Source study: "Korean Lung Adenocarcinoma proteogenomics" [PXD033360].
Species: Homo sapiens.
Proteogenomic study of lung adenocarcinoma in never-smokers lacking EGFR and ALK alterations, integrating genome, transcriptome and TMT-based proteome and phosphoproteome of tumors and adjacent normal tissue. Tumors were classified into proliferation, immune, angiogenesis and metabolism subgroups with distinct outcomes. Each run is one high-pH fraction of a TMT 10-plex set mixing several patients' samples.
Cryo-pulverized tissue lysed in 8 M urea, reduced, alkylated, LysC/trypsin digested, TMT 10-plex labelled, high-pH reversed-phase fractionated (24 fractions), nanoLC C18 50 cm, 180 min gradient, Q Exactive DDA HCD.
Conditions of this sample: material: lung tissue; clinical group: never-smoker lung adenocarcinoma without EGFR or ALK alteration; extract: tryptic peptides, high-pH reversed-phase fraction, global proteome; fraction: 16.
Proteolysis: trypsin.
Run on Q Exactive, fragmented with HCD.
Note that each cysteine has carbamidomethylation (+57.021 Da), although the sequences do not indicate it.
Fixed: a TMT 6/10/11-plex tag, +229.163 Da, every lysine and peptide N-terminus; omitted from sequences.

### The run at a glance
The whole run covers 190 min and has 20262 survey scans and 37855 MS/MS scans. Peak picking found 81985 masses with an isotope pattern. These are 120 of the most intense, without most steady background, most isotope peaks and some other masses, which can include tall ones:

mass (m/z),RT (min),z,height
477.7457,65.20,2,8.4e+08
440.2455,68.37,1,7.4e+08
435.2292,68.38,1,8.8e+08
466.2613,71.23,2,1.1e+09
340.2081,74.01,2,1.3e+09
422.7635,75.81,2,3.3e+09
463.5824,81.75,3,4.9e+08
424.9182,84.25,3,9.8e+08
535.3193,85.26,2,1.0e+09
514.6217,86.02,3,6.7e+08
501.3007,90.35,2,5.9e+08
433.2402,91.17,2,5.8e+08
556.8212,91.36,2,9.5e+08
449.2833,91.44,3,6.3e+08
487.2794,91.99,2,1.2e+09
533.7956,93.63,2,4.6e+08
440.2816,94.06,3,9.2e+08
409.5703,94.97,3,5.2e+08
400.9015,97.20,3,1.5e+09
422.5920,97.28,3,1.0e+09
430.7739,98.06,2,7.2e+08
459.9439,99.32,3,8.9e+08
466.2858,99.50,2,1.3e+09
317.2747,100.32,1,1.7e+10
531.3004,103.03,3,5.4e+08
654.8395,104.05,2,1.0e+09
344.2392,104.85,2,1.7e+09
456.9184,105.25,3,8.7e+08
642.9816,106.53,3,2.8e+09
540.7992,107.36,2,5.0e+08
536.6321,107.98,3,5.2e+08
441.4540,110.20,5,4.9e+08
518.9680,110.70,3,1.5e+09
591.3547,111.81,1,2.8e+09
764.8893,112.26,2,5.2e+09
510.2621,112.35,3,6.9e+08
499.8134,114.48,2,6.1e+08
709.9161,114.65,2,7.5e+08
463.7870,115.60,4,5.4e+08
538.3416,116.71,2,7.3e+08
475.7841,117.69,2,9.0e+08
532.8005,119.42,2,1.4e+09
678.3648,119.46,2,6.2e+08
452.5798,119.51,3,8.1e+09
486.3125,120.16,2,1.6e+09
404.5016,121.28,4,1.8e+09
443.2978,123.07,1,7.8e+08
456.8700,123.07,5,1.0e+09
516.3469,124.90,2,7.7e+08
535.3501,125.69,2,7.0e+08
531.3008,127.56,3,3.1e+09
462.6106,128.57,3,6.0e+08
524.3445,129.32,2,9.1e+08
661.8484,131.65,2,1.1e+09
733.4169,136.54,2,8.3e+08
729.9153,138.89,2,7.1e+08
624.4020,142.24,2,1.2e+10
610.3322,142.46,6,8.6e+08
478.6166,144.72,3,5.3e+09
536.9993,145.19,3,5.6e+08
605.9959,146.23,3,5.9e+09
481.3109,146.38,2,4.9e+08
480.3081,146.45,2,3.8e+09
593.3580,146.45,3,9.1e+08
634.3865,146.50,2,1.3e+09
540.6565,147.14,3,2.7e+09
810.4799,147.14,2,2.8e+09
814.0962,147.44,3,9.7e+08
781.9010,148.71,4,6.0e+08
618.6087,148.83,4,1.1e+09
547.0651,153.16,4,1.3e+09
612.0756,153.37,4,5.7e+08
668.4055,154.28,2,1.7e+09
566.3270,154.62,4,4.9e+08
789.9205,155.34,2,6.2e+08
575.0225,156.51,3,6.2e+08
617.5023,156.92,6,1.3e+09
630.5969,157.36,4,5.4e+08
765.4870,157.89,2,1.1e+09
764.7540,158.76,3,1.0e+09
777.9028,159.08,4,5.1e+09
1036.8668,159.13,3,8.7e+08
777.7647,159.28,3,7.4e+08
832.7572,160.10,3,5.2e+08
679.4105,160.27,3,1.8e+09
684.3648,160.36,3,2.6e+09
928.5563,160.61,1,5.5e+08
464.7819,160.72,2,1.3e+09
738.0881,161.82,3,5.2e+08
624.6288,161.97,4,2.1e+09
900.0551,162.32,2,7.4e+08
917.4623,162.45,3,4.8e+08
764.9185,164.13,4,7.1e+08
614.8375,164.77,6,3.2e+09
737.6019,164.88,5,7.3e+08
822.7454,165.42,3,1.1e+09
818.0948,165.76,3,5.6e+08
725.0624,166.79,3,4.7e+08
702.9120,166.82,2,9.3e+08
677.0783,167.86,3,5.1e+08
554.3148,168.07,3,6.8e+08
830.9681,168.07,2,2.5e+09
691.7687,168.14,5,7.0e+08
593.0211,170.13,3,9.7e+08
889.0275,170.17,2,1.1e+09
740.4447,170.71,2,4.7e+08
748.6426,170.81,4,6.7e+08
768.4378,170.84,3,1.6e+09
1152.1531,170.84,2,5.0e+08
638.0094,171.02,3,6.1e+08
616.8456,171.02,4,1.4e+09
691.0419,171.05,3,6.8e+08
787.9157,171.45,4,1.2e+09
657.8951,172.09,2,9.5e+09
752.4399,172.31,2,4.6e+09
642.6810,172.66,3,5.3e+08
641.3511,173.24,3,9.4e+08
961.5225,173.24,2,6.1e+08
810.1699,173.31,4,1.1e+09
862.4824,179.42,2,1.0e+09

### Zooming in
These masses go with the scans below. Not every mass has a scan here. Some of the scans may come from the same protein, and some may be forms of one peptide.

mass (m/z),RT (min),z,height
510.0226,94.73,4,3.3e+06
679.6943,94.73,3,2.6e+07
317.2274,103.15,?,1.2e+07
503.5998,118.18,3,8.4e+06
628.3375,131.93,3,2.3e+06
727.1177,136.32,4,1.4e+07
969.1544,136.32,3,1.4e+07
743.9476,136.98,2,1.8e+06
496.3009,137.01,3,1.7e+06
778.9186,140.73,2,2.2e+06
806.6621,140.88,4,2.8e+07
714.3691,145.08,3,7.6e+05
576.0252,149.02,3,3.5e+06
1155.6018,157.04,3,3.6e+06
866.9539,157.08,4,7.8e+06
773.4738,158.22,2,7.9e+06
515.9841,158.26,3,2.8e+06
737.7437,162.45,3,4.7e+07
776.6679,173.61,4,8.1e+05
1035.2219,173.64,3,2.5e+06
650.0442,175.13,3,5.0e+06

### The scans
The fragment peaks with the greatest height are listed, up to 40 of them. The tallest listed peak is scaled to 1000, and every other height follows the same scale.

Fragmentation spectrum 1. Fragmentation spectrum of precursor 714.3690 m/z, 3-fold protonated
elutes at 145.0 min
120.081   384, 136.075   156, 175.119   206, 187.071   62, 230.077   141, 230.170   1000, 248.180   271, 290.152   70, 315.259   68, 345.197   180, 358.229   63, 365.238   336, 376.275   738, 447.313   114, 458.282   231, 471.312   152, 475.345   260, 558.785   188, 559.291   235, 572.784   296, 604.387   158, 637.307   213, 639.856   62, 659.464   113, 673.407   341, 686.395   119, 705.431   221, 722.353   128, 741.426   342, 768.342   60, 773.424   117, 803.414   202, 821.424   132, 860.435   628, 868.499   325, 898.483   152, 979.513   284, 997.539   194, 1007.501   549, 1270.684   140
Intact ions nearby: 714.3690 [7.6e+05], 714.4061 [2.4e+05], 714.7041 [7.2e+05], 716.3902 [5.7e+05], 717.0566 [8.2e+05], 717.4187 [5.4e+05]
Peak identities: 376.275 is y1 +K | 475.345 is y2 +V | 604.387 is y3 +E | 705.431 is y4 +T | 868.499 is y5 +Y | 997.539 is y6 +E | 803.414 is b5 | 860.435 is b6 +G | 1007.501 is b7 +F | 572.784 is b8^2+ +H | 637.307 is b9^2+ +E | 559.291 is y7-17^2+ | 979.513 is a7 | 187.071 is int GE | 120.081 is imm F | 136.075 is imm Y | 230.170 is cleaved tag
Rank 1: E[-18.0106]LGEYGFHEYTEVK [40%]; ELGE[-18.0106]YGFHEYTEVK [40%]
Source protein: Aldehyde dehydrogenase 1A1 (ALDH1A1, P00352)

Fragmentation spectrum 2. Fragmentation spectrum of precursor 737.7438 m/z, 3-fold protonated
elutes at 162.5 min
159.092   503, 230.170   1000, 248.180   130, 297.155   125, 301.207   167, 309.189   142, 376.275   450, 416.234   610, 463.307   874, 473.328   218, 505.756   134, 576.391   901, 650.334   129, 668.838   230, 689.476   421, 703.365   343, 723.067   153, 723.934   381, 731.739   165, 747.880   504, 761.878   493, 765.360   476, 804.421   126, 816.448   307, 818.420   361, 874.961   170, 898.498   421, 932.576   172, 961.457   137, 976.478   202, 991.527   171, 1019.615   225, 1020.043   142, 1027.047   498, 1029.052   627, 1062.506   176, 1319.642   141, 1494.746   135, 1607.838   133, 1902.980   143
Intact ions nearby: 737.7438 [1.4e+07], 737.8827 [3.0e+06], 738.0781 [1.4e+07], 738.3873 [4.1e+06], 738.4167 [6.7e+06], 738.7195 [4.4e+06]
Peak identities: 376.275 is y1 +K | 463.307 is y2 +S | 576.391 is y3 +L | 689.476 is y4 +I | 932.576 is y6 +GW | 1019.615 is y7 +S | 723.934 is y11^2+ | 898.498 is y14^2+ +SFD | 301.207 is b1 +A | 416.234 is b2 +D | 650.334 is b4 +SF | 765.360 is b5 +D | 668.838 is b11^2+ | 761.878 is b12^2+ +W | 818.420 is b13^2+ +I | 874.961 is b14^2+ +L | 961.457 is b7-17 | 1062.506 is b8-17 | 1319.642 is b11-17 | 731.739 is precursor-18^3+ | 159.092 is imm W | 230.170 is cleaved tag
Rank 1: ADSFDRGTLSGWILSK [99%]
Source protein: Calnexin (CANX, P27824)

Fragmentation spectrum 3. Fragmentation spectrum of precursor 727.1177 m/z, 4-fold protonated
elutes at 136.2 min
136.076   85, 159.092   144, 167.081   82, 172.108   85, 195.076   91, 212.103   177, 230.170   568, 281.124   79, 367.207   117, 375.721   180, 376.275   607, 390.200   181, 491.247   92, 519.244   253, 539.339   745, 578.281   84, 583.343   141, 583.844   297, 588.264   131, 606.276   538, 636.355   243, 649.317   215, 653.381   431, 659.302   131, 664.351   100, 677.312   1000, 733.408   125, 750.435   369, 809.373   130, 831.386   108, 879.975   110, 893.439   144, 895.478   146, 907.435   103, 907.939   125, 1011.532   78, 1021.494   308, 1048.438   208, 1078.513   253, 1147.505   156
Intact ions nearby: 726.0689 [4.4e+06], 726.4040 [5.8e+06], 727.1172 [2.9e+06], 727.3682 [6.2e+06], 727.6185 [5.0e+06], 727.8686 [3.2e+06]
Peak identities: 376.275 is y1 +K | 539.339 is y2 +Y | 653.381 is y3 +N | 750.435 is y4 +P | 375.721 is y4^2+ | 879.975 is y12^2+ | 390.200 is b1 +C | 519.244 is b2 +E | 606.276 is b3 +S | 677.312 is b4 +A | 831.386 is b6 +PG | 1048.438 is b8 +CG | 1147.505 is b9 +V | 809.373 is b12^2+ +WQR | 907.435 is b14^2+ +PV | 1021.494 is b16^2+ +ID | 1078.513 is b17^2+ +N | 636.355 is y3-17 | 733.408 is y4-17 | 367.207 is y4-17^2+ | 588.264 is b3-18 | 659.302 is b4-18 | 491.247 is a2 | 578.281 is a3 | 649.317 is a4 | 212.103 is int NP | 136.076 is imm Y | 159.092 is imm W | 230.170 is cleaved tag | 907.939 is b14^2+ M+1
Rank 1: CESAPGCGVWQRPVIDNPNYK [99%]
Source protein: Calnexin (CANX, P27824)

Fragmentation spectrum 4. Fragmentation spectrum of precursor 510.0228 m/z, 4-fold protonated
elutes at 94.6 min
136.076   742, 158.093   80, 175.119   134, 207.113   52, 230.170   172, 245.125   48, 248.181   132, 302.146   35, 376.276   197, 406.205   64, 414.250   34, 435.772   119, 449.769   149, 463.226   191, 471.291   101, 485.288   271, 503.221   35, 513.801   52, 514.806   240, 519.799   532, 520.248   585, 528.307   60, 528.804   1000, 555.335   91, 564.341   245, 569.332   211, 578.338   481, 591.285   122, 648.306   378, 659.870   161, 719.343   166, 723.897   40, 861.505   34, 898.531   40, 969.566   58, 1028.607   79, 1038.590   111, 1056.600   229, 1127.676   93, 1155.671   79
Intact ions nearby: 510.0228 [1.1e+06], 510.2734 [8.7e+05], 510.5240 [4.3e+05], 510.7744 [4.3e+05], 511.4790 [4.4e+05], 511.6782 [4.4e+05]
Peak identities: 175.119 is y1 +R | 406.205 is y4 +SGS | 463.226 is y5 +G | 520.248 is y6 +G | 591.285 is y7 +A | 648.306 is y8 +G | 719.343 is y9 +A | 414.250 is b6^2+ | 898.531 is b7 +A | 449.769 is b7^2+ | 969.566 is b8 +A | 485.288 is b8^2+ | 1056.600 is b9 +S | 528.804 is b9^2+ | 1155.671 is b10 +V | 578.338 is b10^2+ | 659.870 is b11^2+ +Y | 723.897 is b13^2+ +AG | 158.093 is y1-17 | 245.125 is y2-17 | 302.146 is y3-17 | 503.221 is y6-17 | 1038.590 is b9-18 | 519.799 is b9-18^2+ | 569.332 is b10-18^2+ | 1028.607 is a9 | 1127.676 is a10 | 136.076 is imm Y | 230.170 is cleaved tag
Rank 1: ARPVSSAASVYAGAGGSGSR [99%]
Source protein: Keratin, type I cytoskeletal 18 (KRT18, P05783) (or a close relative)

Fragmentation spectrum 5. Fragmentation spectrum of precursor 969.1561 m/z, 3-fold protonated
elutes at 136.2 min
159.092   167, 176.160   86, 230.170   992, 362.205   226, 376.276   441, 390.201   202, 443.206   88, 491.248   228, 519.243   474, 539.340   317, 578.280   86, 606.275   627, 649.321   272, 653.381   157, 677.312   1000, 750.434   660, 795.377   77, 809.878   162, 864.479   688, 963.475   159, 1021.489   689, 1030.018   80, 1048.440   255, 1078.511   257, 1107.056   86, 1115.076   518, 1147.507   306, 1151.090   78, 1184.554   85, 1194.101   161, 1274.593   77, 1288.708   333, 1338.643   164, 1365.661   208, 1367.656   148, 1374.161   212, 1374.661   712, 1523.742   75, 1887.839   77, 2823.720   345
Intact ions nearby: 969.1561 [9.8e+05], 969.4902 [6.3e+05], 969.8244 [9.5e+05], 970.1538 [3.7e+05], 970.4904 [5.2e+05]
Same neutral mass as scan 3, at another charge and at about the same time. The peaks in common include scan 3's b8, b9, b16^2+, b17^2+, y1, y2, y3 and y4.
Peak identities: 376.276 is y1 +K | 539.340 is y2 +Y | 653.381 is y3 +N | 750.434 is y4 +P | 864.479 is y5 +N | 1288.708 is y9 | 1115.076 is y17^2+ | 1194.101 is y19^2+ +SA | 390.201 is b1 +C | 519.243 is b2 +E | 606.275 is b3 +S | 677.312 is b4 +A | 1048.440 is b8 | 1147.507 is b9 +V | 1021.489 is b16^2+ | 1078.511 is b17^2+ +N | 362.205 is a1 | 491.248 is a2 | 578.280 is a3 | 649.321 is a4 | 963.475 is precursor-17^3+ | 159.092 is imm W | 230.170 is cleaved tag
Rank 1: CESAPGCGVWQRPVIDNPNYK [99%]
Source protein: Calnexin (CANX, P27824)

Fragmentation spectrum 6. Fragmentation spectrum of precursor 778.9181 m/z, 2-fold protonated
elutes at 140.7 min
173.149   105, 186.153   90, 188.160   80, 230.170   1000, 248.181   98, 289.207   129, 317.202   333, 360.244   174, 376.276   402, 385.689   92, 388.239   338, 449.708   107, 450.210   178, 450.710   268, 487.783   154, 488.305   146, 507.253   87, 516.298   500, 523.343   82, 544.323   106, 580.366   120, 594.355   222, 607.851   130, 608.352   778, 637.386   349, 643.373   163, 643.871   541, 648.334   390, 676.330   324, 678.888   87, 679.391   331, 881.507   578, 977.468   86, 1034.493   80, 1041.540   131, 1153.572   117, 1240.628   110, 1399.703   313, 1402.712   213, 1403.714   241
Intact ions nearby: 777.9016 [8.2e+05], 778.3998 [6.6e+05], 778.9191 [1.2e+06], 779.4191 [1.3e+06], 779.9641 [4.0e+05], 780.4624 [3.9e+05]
Peak identities: 376.276 is y1 +K | 523.343 is y2 +F | 580.366 is y3 +G | 637.386 is y4 +G | 881.507 is y6 +PF | 1041.540 is y7 +C | 1240.628 is y9 +AQ | 317.202 is b1 +S | 388.239 is b2 +A | 516.298 is b3 +Q | 676.330 is b4 +C | 977.468 is b7 +PFG | 1034.493 is b8 +G | 289.207 is a1 | 360.244 is a2 | 488.305 is a3 | 648.334 is a4 | 230.170 is cleaved tag
Rank 1: SAQCPFGGFK [99%]
Source protein: Aldehyde dehydrogenase 1A1 (ALDH1A1, P00352)

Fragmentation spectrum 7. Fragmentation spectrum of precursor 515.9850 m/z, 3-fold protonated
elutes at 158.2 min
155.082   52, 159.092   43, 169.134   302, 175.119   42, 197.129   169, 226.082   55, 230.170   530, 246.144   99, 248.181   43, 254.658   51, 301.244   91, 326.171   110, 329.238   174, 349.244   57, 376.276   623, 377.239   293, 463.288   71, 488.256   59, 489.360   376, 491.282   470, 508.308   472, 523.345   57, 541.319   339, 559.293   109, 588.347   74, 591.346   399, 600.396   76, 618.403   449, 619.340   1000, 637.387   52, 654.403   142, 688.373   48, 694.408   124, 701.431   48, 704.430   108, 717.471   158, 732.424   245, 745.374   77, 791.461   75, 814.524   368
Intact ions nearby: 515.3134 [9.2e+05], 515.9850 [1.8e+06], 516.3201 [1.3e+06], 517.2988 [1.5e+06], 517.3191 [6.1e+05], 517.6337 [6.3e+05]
Peak identities: 376.276 is y1 +K | 489.360 is y2 +L | 618.403 is y3 +E | 717.471 is y4 +V | 814.524 is y5 +P | 377.239 is b1 +F | 491.282 is b2 +N | 619.340 is b3 +Q | 732.424 is b4 +L | 600.396 is y3-18 | 349.244 is a1 | 463.288 is a2 | 591.346 is a3 | 704.430 is a4 | 169.134 is int PV-28 | 197.129 is int PV | 326.171 is int PVE | 230.170 is cleaved tag
Rank 1: FNQLPVELK [99%]
Source protein: Palmitoyl-protein thioesterase ABHD10, mitochondrial (ABHD10, Q9NUJ1)
Probably mixed in: EEAWVIGSVVAR/3 at m/z 515.63, with 175.119 is y1 | 488.256 is b2 | 559.293 is b3 | 588.347 is y6 | 701.431 is y7 | 745.374 is b4

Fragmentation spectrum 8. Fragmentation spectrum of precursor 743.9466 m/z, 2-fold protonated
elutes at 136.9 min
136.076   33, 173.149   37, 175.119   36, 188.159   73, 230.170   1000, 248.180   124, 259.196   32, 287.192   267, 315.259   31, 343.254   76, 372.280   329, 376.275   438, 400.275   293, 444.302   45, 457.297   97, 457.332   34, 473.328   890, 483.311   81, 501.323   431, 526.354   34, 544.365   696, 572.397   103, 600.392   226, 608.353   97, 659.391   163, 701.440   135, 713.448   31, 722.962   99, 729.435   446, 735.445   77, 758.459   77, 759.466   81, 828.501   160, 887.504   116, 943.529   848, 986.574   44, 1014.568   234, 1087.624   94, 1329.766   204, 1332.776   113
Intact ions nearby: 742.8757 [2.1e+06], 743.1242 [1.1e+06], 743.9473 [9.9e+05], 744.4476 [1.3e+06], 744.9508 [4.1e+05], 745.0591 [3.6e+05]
Peak identities: 376.275 is y1 +K | 473.328 is y2 +P | 544.365 is y3 +A | 659.391 is y4 +D | 758.459 is y5 +V | 887.504 is y6 +E | 986.574 is y7 +V | 1087.624 is y8 +T | 287.192 is b1 +G | 400.275 is b2 +L | 501.323 is b3 +T | 600.392 is b4 +V | 729.435 is b5 +E | 828.501 is b6 +V | 943.529 is b7 +D | 1014.568 is b8 +A | 526.354 is y3-18 | 483.311 is b3-18 | 259.196 is a1 | 372.280 is a2 | 572.397 is a4 | 701.440 is a5 | 230.170 is cleaved tag
Rank 1: GLTVEVDAPK [99%]
Source protein: Keratin, type I cytoskeletal 18 (KRT18, P05783) (or a close relative)

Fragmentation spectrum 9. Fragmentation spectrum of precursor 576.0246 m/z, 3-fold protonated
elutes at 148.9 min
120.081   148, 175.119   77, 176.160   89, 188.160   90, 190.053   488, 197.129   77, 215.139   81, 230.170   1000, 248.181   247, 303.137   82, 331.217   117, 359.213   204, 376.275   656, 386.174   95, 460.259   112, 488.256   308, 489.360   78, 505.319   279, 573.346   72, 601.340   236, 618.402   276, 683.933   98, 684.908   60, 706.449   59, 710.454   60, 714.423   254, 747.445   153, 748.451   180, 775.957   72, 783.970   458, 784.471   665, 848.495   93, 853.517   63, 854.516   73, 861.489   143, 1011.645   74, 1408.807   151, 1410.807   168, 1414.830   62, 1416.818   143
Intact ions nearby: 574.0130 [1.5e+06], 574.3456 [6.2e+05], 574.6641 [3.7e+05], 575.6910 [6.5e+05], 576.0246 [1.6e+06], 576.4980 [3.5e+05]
Peak identities: 376.275 is y1 +K | 1011.645 is y4 +FMK | 683.933 is y7^2+ +ELL | 359.213 is b1 +E | 488.256 is b2 +E | 601.340 is b3 +L | 714.423 is b4 +L | 861.489 is b5 +F | 331.217 is a1 | 460.259 is a2 | 573.346 is a3 | 120.081 is imm F | 230.170 is cleaved tag
Rank 1: EELLFMKK at M+1 [99%]
Source protein: Keratin, type I cytoskeletal 18 (KRT18, P05783) (or a close relative)

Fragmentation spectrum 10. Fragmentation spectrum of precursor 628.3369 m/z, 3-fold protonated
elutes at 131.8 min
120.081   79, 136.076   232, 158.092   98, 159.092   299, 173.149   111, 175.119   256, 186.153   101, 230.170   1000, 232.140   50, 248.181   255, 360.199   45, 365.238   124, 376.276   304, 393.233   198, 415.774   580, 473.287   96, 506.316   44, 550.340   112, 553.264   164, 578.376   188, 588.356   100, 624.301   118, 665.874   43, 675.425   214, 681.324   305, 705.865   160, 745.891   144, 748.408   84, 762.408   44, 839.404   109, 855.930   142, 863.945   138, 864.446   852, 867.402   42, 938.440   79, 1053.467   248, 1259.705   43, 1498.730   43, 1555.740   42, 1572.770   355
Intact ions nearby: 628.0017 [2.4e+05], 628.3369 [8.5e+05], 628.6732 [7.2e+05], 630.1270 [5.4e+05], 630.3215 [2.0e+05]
Peak identities: 175.119 is y1 +R | 232.140 is y2 +G | 360.199 is y3 +Q | 473.287 is y4 +I | 415.774 is y5^2+ +K | 1259.705 is y9 | 665.874 is y10^2+ +A | 745.891 is y11^2+ +C | 393.233 is b1 +Y | 553.264 is b2 +C | 624.301 is b3 +A | 681.324 is b4 +G | 867.402 is b5 +W | 938.440 is b6 +A | 1053.467 is b7 +D | 705.865 is b8^2+ +K | 762.408 is b9^2+ +I | 158.092 is y1-17 | 365.238 is a1 | 839.404 is a5 | 136.076 is imm Y | 159.092 is imm W | 230.170 is cleaved tag
Rank 1: YCAGWADKIQGR [99%]
Source protein: Aldehyde dehydrogenase 1A1 (ALDH1A1, P00352)

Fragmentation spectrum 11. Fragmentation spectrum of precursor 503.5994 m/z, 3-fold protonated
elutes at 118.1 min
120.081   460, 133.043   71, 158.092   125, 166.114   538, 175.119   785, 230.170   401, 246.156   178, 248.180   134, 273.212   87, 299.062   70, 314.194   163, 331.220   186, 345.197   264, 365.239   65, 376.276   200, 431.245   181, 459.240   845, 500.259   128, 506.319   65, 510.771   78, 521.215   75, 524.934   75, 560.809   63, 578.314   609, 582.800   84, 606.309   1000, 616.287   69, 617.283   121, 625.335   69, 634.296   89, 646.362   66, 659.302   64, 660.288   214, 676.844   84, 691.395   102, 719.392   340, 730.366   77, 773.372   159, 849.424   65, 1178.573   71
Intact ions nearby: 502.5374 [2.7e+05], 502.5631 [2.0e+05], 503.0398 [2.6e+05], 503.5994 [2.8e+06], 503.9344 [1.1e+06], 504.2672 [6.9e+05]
Peak identities: 175.119 is y1 +R | 331.220 is y2 +R | 166.114 is y2^2+ | 582.800 is y9^2+ | 345.197 is b1 +D | 459.240 is b2 +N | 606.309 is b3 +F | 719.392 is b4 +I | 1178.573 is b8 | 158.092 is y1-17 | 314.194 is y2-17 | 500.259 is y4-17 | 659.302 is y5-18 | 660.288 is y5-17 | 773.372 is y6-17 | 431.245 is a2 | 578.314 is a3 | 691.395 is a4 | 120.081 is imm F | 133.043 is imm C(cam) | 230.170 is cleaved tag
Rank 1: DNFIICADRR [99%]
Source protein: Calnexin (CANX, P27824)

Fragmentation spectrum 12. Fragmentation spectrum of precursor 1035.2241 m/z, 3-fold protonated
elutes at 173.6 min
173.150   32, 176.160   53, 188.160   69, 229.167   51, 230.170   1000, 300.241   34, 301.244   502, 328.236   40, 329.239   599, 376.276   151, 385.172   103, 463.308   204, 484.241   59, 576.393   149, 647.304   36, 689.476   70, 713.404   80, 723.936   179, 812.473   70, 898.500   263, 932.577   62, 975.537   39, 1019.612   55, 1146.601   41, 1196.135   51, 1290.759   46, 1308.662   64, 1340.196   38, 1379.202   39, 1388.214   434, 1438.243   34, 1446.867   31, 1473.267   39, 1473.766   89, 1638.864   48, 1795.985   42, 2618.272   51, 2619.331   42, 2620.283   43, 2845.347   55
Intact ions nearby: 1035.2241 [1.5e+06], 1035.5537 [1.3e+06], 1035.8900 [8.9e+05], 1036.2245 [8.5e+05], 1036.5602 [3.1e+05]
Relative to scan 2, this peptide measures about 892.44 Da heavier. The peaks in common include scan 2's y1, y2, y3, y4, y6, y7, y11^2+ and y14^2+. Moved by the same mass: scan 2's b2 to 1308.662 (b10 here).
Peak identities: 376.276 is y1 +K | 463.308 is y2 +S | 576.393 is y3 +L | 689.476 is y4 +I | 932.577 is y6 +GW | 1019.612 is y7 +S | 1290.759 is y10 +GTL | 1446.867 is y11 +R | 723.936 is y11^2+ | 1795.985 is y14 +SFD | 898.500 is y14^2+ | 1146.601 is y18^2+ | 1196.135 is y19^2+ +V | 1388.214 is y23^2+ | 329.239 is b1 +V | 713.404 is b5 | 812.473 is b6 +V | 975.537 is b7 +Y | 1308.662 is b10 +FAD | 1379.202 is y23-18^2+ | 301.244 is a1 | 385.172 is int PTGE | 484.241 is int PTGEV | 647.304 is int PTGEVY | 230.170 is cleaved tag
Rank 1: VPTGEVYFADSFDRGTLSGWILSK [99%]
Source protein: Calnexin (CANX, P27824)

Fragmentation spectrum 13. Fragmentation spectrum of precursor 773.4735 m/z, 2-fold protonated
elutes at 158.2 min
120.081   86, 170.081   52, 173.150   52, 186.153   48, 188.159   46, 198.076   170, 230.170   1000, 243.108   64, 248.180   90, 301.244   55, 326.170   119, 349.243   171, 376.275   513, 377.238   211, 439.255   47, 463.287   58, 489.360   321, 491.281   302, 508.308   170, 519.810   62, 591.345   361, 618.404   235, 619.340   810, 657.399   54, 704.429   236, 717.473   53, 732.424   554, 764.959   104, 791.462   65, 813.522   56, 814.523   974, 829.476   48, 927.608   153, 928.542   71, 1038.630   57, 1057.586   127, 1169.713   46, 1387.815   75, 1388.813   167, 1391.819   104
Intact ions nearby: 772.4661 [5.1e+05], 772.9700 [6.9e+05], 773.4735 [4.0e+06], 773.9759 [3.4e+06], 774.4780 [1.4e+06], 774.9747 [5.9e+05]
Same neutral mass as scan 7, in a different charge state and at about the same time. The peaks in common include that scan's b2, b3, b4, y1, y2, y3, y4 and y5.
Peak identities: 376.275 is y1 +K | 489.360 is y2 +L | 618.404 is y3 +E | 717.473 is y4 +V | 814.523 is y5 +P | 927.608 is y6 +L | 1169.713 is y8 +NQ | 377.238 is b1 +F | 491.281 is b2 +N | 619.340 is b3 +Q | 732.424 is b4 +L | 829.476 is b5 +P | 928.542 is b6 +V | 1057.586 is b7 +E | 1038.630 is y7-17 | 349.243 is a1 | 463.287 is a2 | 591.345 is a3 | 704.429 is a4 | 764.959 is precursor-17^2+ | 243.108 is int NQ | 326.170 is int PVE | 439.255 is int LPVE | 120.081 is imm F | 230.170 is cleaved tag
Rank 1: FNQLPVELK [99%]
Source protein: Palmitoyl-protein thioesterase ABHD10, mitochondrial (ABHD10, Q9NUJ1)

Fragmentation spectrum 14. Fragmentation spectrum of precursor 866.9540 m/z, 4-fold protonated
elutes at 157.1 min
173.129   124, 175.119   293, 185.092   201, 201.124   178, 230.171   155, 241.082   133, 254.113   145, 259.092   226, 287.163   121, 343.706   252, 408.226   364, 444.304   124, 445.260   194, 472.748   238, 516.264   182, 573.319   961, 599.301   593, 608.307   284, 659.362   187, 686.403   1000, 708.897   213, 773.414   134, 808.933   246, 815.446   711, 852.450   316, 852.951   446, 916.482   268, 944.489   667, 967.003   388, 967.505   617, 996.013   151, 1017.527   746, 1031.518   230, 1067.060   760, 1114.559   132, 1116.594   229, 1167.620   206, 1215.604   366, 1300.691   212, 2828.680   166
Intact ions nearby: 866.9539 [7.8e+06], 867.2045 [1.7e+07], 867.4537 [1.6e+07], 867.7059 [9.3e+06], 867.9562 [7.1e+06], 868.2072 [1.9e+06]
Peak identities: 175.119 is y1 +R | 444.304 is y3 +LR | 659.362 is y12^2+ | 708.897 is y13^2+ +V | 773.414 is y14^2+ +E | 808.933 is y15^2+ +A | 852.450 is y16^2+ +S | 916.482 is y17^2+ +Q | 967.003 is y18^2+ +T | 1017.527 is y19^2+ +T | 1067.060 is y20^2+ +V | 1116.594 is y21^2+ +V | 445.260 is b2 +SQ | 573.319 is b3 +Q | 686.403 is b4 +I | 815.446 is b5 +E | 944.489 is b6 +E | 1031.518 is b7 +S | 1300.691 is y12-17 | 1114.559 is b8-18 | 1215.604 is b9-18 | 173.129 is int TV-28 | 201.124 is int TV | 241.082 is int EE-18 | 259.092 is int EE | 230.171 is cleaved tag | 852.951 is y16^2+ M+1 | 967.505 is y18^2+ M+1
Rank 1: SQQIEESTTVVTTQSAEVGAAETTLTELRR [99%]
Source protein: Keratin, type I cytoskeletal 18 (KRT18, P05783) (or a close relative)

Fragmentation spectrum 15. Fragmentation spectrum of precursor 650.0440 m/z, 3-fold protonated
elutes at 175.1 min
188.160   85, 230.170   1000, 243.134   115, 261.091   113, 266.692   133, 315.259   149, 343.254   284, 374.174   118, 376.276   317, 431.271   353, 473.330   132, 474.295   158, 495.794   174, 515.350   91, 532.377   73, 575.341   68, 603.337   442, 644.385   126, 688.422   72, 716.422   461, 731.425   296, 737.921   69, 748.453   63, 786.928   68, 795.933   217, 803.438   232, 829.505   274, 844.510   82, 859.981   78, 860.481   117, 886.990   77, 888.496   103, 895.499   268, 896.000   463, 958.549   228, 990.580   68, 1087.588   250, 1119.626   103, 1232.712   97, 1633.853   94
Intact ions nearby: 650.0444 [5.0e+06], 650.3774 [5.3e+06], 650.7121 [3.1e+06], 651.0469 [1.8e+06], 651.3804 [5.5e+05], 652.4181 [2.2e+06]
Peak identities: 376.276 is y1 +K | 532.377 is y2 +R | 266.692 is y2^2+ | 748.453 is y4 +SE | 431.271 is y5^2+ +I | 990.580 is y6 +E | 495.794 is y6^2+ | 1119.626 is y7 +E | 1232.712 is y8 +L | 737.921 is y10^2+ +EL | 803.438 is y11^2+ +M | 343.254 is b1 +L | 474.295 is b2 +M | 603.337 is b3 +E | 716.422 is b4 +L | 829.505 is b5 +L | 958.549 is b6 +E | 1087.588 is b7 +E | 786.928 is b11^2+ | 515.350 is y2-17 | 731.425 is y4-17 | 844.510 is y5-17 | 315.259 is a1 | 575.341 is a3 | 688.422 is a4 | 243.134 is int EL | 261.091 is int ME | 374.174 is int MEL | 230.170 is cleaved tag
Rank 1: LMELLEEISERK [99%]
Source protein: N-alpha-acetyltransferase 20 (NAA20, P61599)

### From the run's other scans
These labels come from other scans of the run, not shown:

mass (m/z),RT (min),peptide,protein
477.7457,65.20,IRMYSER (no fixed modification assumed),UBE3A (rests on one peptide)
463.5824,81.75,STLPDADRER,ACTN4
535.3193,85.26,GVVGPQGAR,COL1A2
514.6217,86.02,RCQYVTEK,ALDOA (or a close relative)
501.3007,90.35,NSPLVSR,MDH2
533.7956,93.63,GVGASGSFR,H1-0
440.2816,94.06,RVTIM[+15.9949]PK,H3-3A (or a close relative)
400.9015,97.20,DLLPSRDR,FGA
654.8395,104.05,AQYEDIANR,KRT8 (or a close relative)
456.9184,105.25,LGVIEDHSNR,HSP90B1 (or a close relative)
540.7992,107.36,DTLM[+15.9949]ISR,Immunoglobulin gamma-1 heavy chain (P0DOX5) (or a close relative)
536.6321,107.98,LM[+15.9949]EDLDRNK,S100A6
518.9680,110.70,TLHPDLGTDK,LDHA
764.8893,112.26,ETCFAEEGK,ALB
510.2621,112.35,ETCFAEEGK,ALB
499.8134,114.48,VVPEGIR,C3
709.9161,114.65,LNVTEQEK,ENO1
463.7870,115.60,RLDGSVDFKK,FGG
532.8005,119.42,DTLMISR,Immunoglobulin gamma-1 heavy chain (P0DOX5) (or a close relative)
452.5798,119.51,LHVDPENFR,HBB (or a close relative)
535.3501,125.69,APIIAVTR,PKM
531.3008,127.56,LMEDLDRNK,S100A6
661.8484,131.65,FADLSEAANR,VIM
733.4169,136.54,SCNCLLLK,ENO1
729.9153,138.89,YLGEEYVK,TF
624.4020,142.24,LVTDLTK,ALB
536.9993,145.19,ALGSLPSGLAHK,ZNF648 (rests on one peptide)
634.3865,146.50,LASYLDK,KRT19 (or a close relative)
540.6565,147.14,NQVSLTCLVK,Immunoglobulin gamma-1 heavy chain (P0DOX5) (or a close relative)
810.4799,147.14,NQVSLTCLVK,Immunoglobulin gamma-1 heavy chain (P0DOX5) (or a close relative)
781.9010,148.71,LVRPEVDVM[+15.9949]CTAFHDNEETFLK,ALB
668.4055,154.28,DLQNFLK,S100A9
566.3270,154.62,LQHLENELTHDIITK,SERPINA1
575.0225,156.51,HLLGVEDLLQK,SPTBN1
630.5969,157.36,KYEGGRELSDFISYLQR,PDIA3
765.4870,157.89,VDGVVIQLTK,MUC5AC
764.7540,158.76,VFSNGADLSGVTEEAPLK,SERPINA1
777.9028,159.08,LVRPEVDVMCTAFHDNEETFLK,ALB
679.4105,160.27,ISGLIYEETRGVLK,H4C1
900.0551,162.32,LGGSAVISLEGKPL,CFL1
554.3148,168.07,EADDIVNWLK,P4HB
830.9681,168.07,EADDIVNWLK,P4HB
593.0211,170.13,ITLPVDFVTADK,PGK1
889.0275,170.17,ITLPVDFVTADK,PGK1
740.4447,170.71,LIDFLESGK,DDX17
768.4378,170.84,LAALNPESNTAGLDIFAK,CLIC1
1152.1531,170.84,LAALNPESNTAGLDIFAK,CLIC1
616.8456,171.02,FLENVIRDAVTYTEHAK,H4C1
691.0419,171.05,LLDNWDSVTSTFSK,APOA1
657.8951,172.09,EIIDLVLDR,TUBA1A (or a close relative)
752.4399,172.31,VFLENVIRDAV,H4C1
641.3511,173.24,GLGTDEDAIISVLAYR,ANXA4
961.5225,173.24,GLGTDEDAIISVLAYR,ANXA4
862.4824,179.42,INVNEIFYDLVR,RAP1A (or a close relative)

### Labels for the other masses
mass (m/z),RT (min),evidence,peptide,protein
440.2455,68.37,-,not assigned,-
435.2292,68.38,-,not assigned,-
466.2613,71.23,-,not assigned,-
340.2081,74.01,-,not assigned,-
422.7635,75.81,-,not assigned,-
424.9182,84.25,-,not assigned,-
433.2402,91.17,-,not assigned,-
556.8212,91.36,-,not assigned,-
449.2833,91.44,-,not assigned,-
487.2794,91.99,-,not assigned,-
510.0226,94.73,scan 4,ARPVSSAASVYAGAGGSGSR,KRT18 (or a close relative)
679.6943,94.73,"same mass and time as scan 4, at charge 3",ARPVSSAASVYAGAGGSGSR,KRT18 (or a close relative)
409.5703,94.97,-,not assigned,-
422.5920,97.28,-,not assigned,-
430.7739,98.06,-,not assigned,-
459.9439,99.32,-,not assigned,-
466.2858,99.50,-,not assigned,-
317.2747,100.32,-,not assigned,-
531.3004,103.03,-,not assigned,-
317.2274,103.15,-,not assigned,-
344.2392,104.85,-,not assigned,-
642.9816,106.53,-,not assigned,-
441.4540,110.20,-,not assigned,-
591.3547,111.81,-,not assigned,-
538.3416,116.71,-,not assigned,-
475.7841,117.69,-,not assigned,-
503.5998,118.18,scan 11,DNFIICADRR,CANX
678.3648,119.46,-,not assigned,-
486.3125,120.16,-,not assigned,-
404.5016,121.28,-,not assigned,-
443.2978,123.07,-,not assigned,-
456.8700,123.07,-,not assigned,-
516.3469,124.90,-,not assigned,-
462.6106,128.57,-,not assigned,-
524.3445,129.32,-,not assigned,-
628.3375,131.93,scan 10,YCAGWADKIQGR,ALDH1A1
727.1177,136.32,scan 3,CESAPGCGVWQRPVIDNPNYK,CANX
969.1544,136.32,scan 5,CESAPGCGVWQRPVIDNPNYK,CANX
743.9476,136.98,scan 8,GLTVEVDAPK,KRT18 (or a close relative)
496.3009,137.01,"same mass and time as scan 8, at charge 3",GLTVEVDAPK,KRT18 (or a close relative)
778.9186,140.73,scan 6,SAQCPFGGFK,ALDH1A1
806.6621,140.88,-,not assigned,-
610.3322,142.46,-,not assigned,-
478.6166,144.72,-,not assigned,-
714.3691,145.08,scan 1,E[-18.0106]LGEYGFHEYTEVK (site uncertain),ALDH1A1
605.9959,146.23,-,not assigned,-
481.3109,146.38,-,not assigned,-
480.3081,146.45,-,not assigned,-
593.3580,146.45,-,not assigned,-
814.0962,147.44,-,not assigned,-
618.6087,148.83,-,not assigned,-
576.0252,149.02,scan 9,EELLFMKK at M+1,KRT18 (or a close relative)
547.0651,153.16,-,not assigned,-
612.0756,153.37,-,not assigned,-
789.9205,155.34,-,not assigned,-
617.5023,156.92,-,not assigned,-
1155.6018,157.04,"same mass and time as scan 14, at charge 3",SQQIEESTTVVTTQSAEVGAAETTLTELRR,KRT18 (or a close relative)
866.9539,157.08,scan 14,SQQIEESTTVVTTQSAEVGAAETTLTELRR,KRT18 (or a close relative)
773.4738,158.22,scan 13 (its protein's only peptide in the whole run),FNQLPVELK,ABHD10 (rests on one peptide)
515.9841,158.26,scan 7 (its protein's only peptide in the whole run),FNQLPVELK,ABHD10 (rests on one peptide)
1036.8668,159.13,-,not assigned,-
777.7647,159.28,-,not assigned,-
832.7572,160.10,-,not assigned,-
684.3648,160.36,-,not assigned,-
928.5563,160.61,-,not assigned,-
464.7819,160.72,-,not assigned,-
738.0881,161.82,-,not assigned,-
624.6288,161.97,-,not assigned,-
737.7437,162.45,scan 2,ADSFDRGTLSGWILSK,CANX
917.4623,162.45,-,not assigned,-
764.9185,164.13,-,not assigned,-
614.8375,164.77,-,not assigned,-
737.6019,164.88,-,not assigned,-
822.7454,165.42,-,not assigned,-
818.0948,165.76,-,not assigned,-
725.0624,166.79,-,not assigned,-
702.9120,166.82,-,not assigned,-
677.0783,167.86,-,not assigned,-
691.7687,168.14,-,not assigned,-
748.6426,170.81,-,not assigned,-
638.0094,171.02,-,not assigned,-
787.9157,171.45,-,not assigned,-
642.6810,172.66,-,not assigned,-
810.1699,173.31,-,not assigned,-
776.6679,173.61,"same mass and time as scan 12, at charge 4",VPTGEVYFADSFDRGTLSGWILSK,CANX
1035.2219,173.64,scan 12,VPTGEVYFADSFDRGTLSGWILSK,CANX
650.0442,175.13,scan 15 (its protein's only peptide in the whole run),LMELLEEISERK,NAA20 (rests on one peptide)

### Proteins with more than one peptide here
- Scans 1, 6 and 10: 3 peptides of Aldehyde dehydrogenase 1A1 (ALDH1A1, P00352). These scans cover residues 132-143, 461-470 and 477-490 of its 501 residues.
- Scans 2, 3, 5, 11 and 12: 4 peptides of Calnexin (CANX, P27824). These scans cover residues 64-87, 360-380 and 436-445 of its 592 residues.
- Scans 4, 8, 9 and 14: 4 peptides of Keratin, type I cytoskeletal 18 (KRT18, P05783). These scans cover residues 26-45, 208-215, 232-241 and 272-301 of its 430 residues.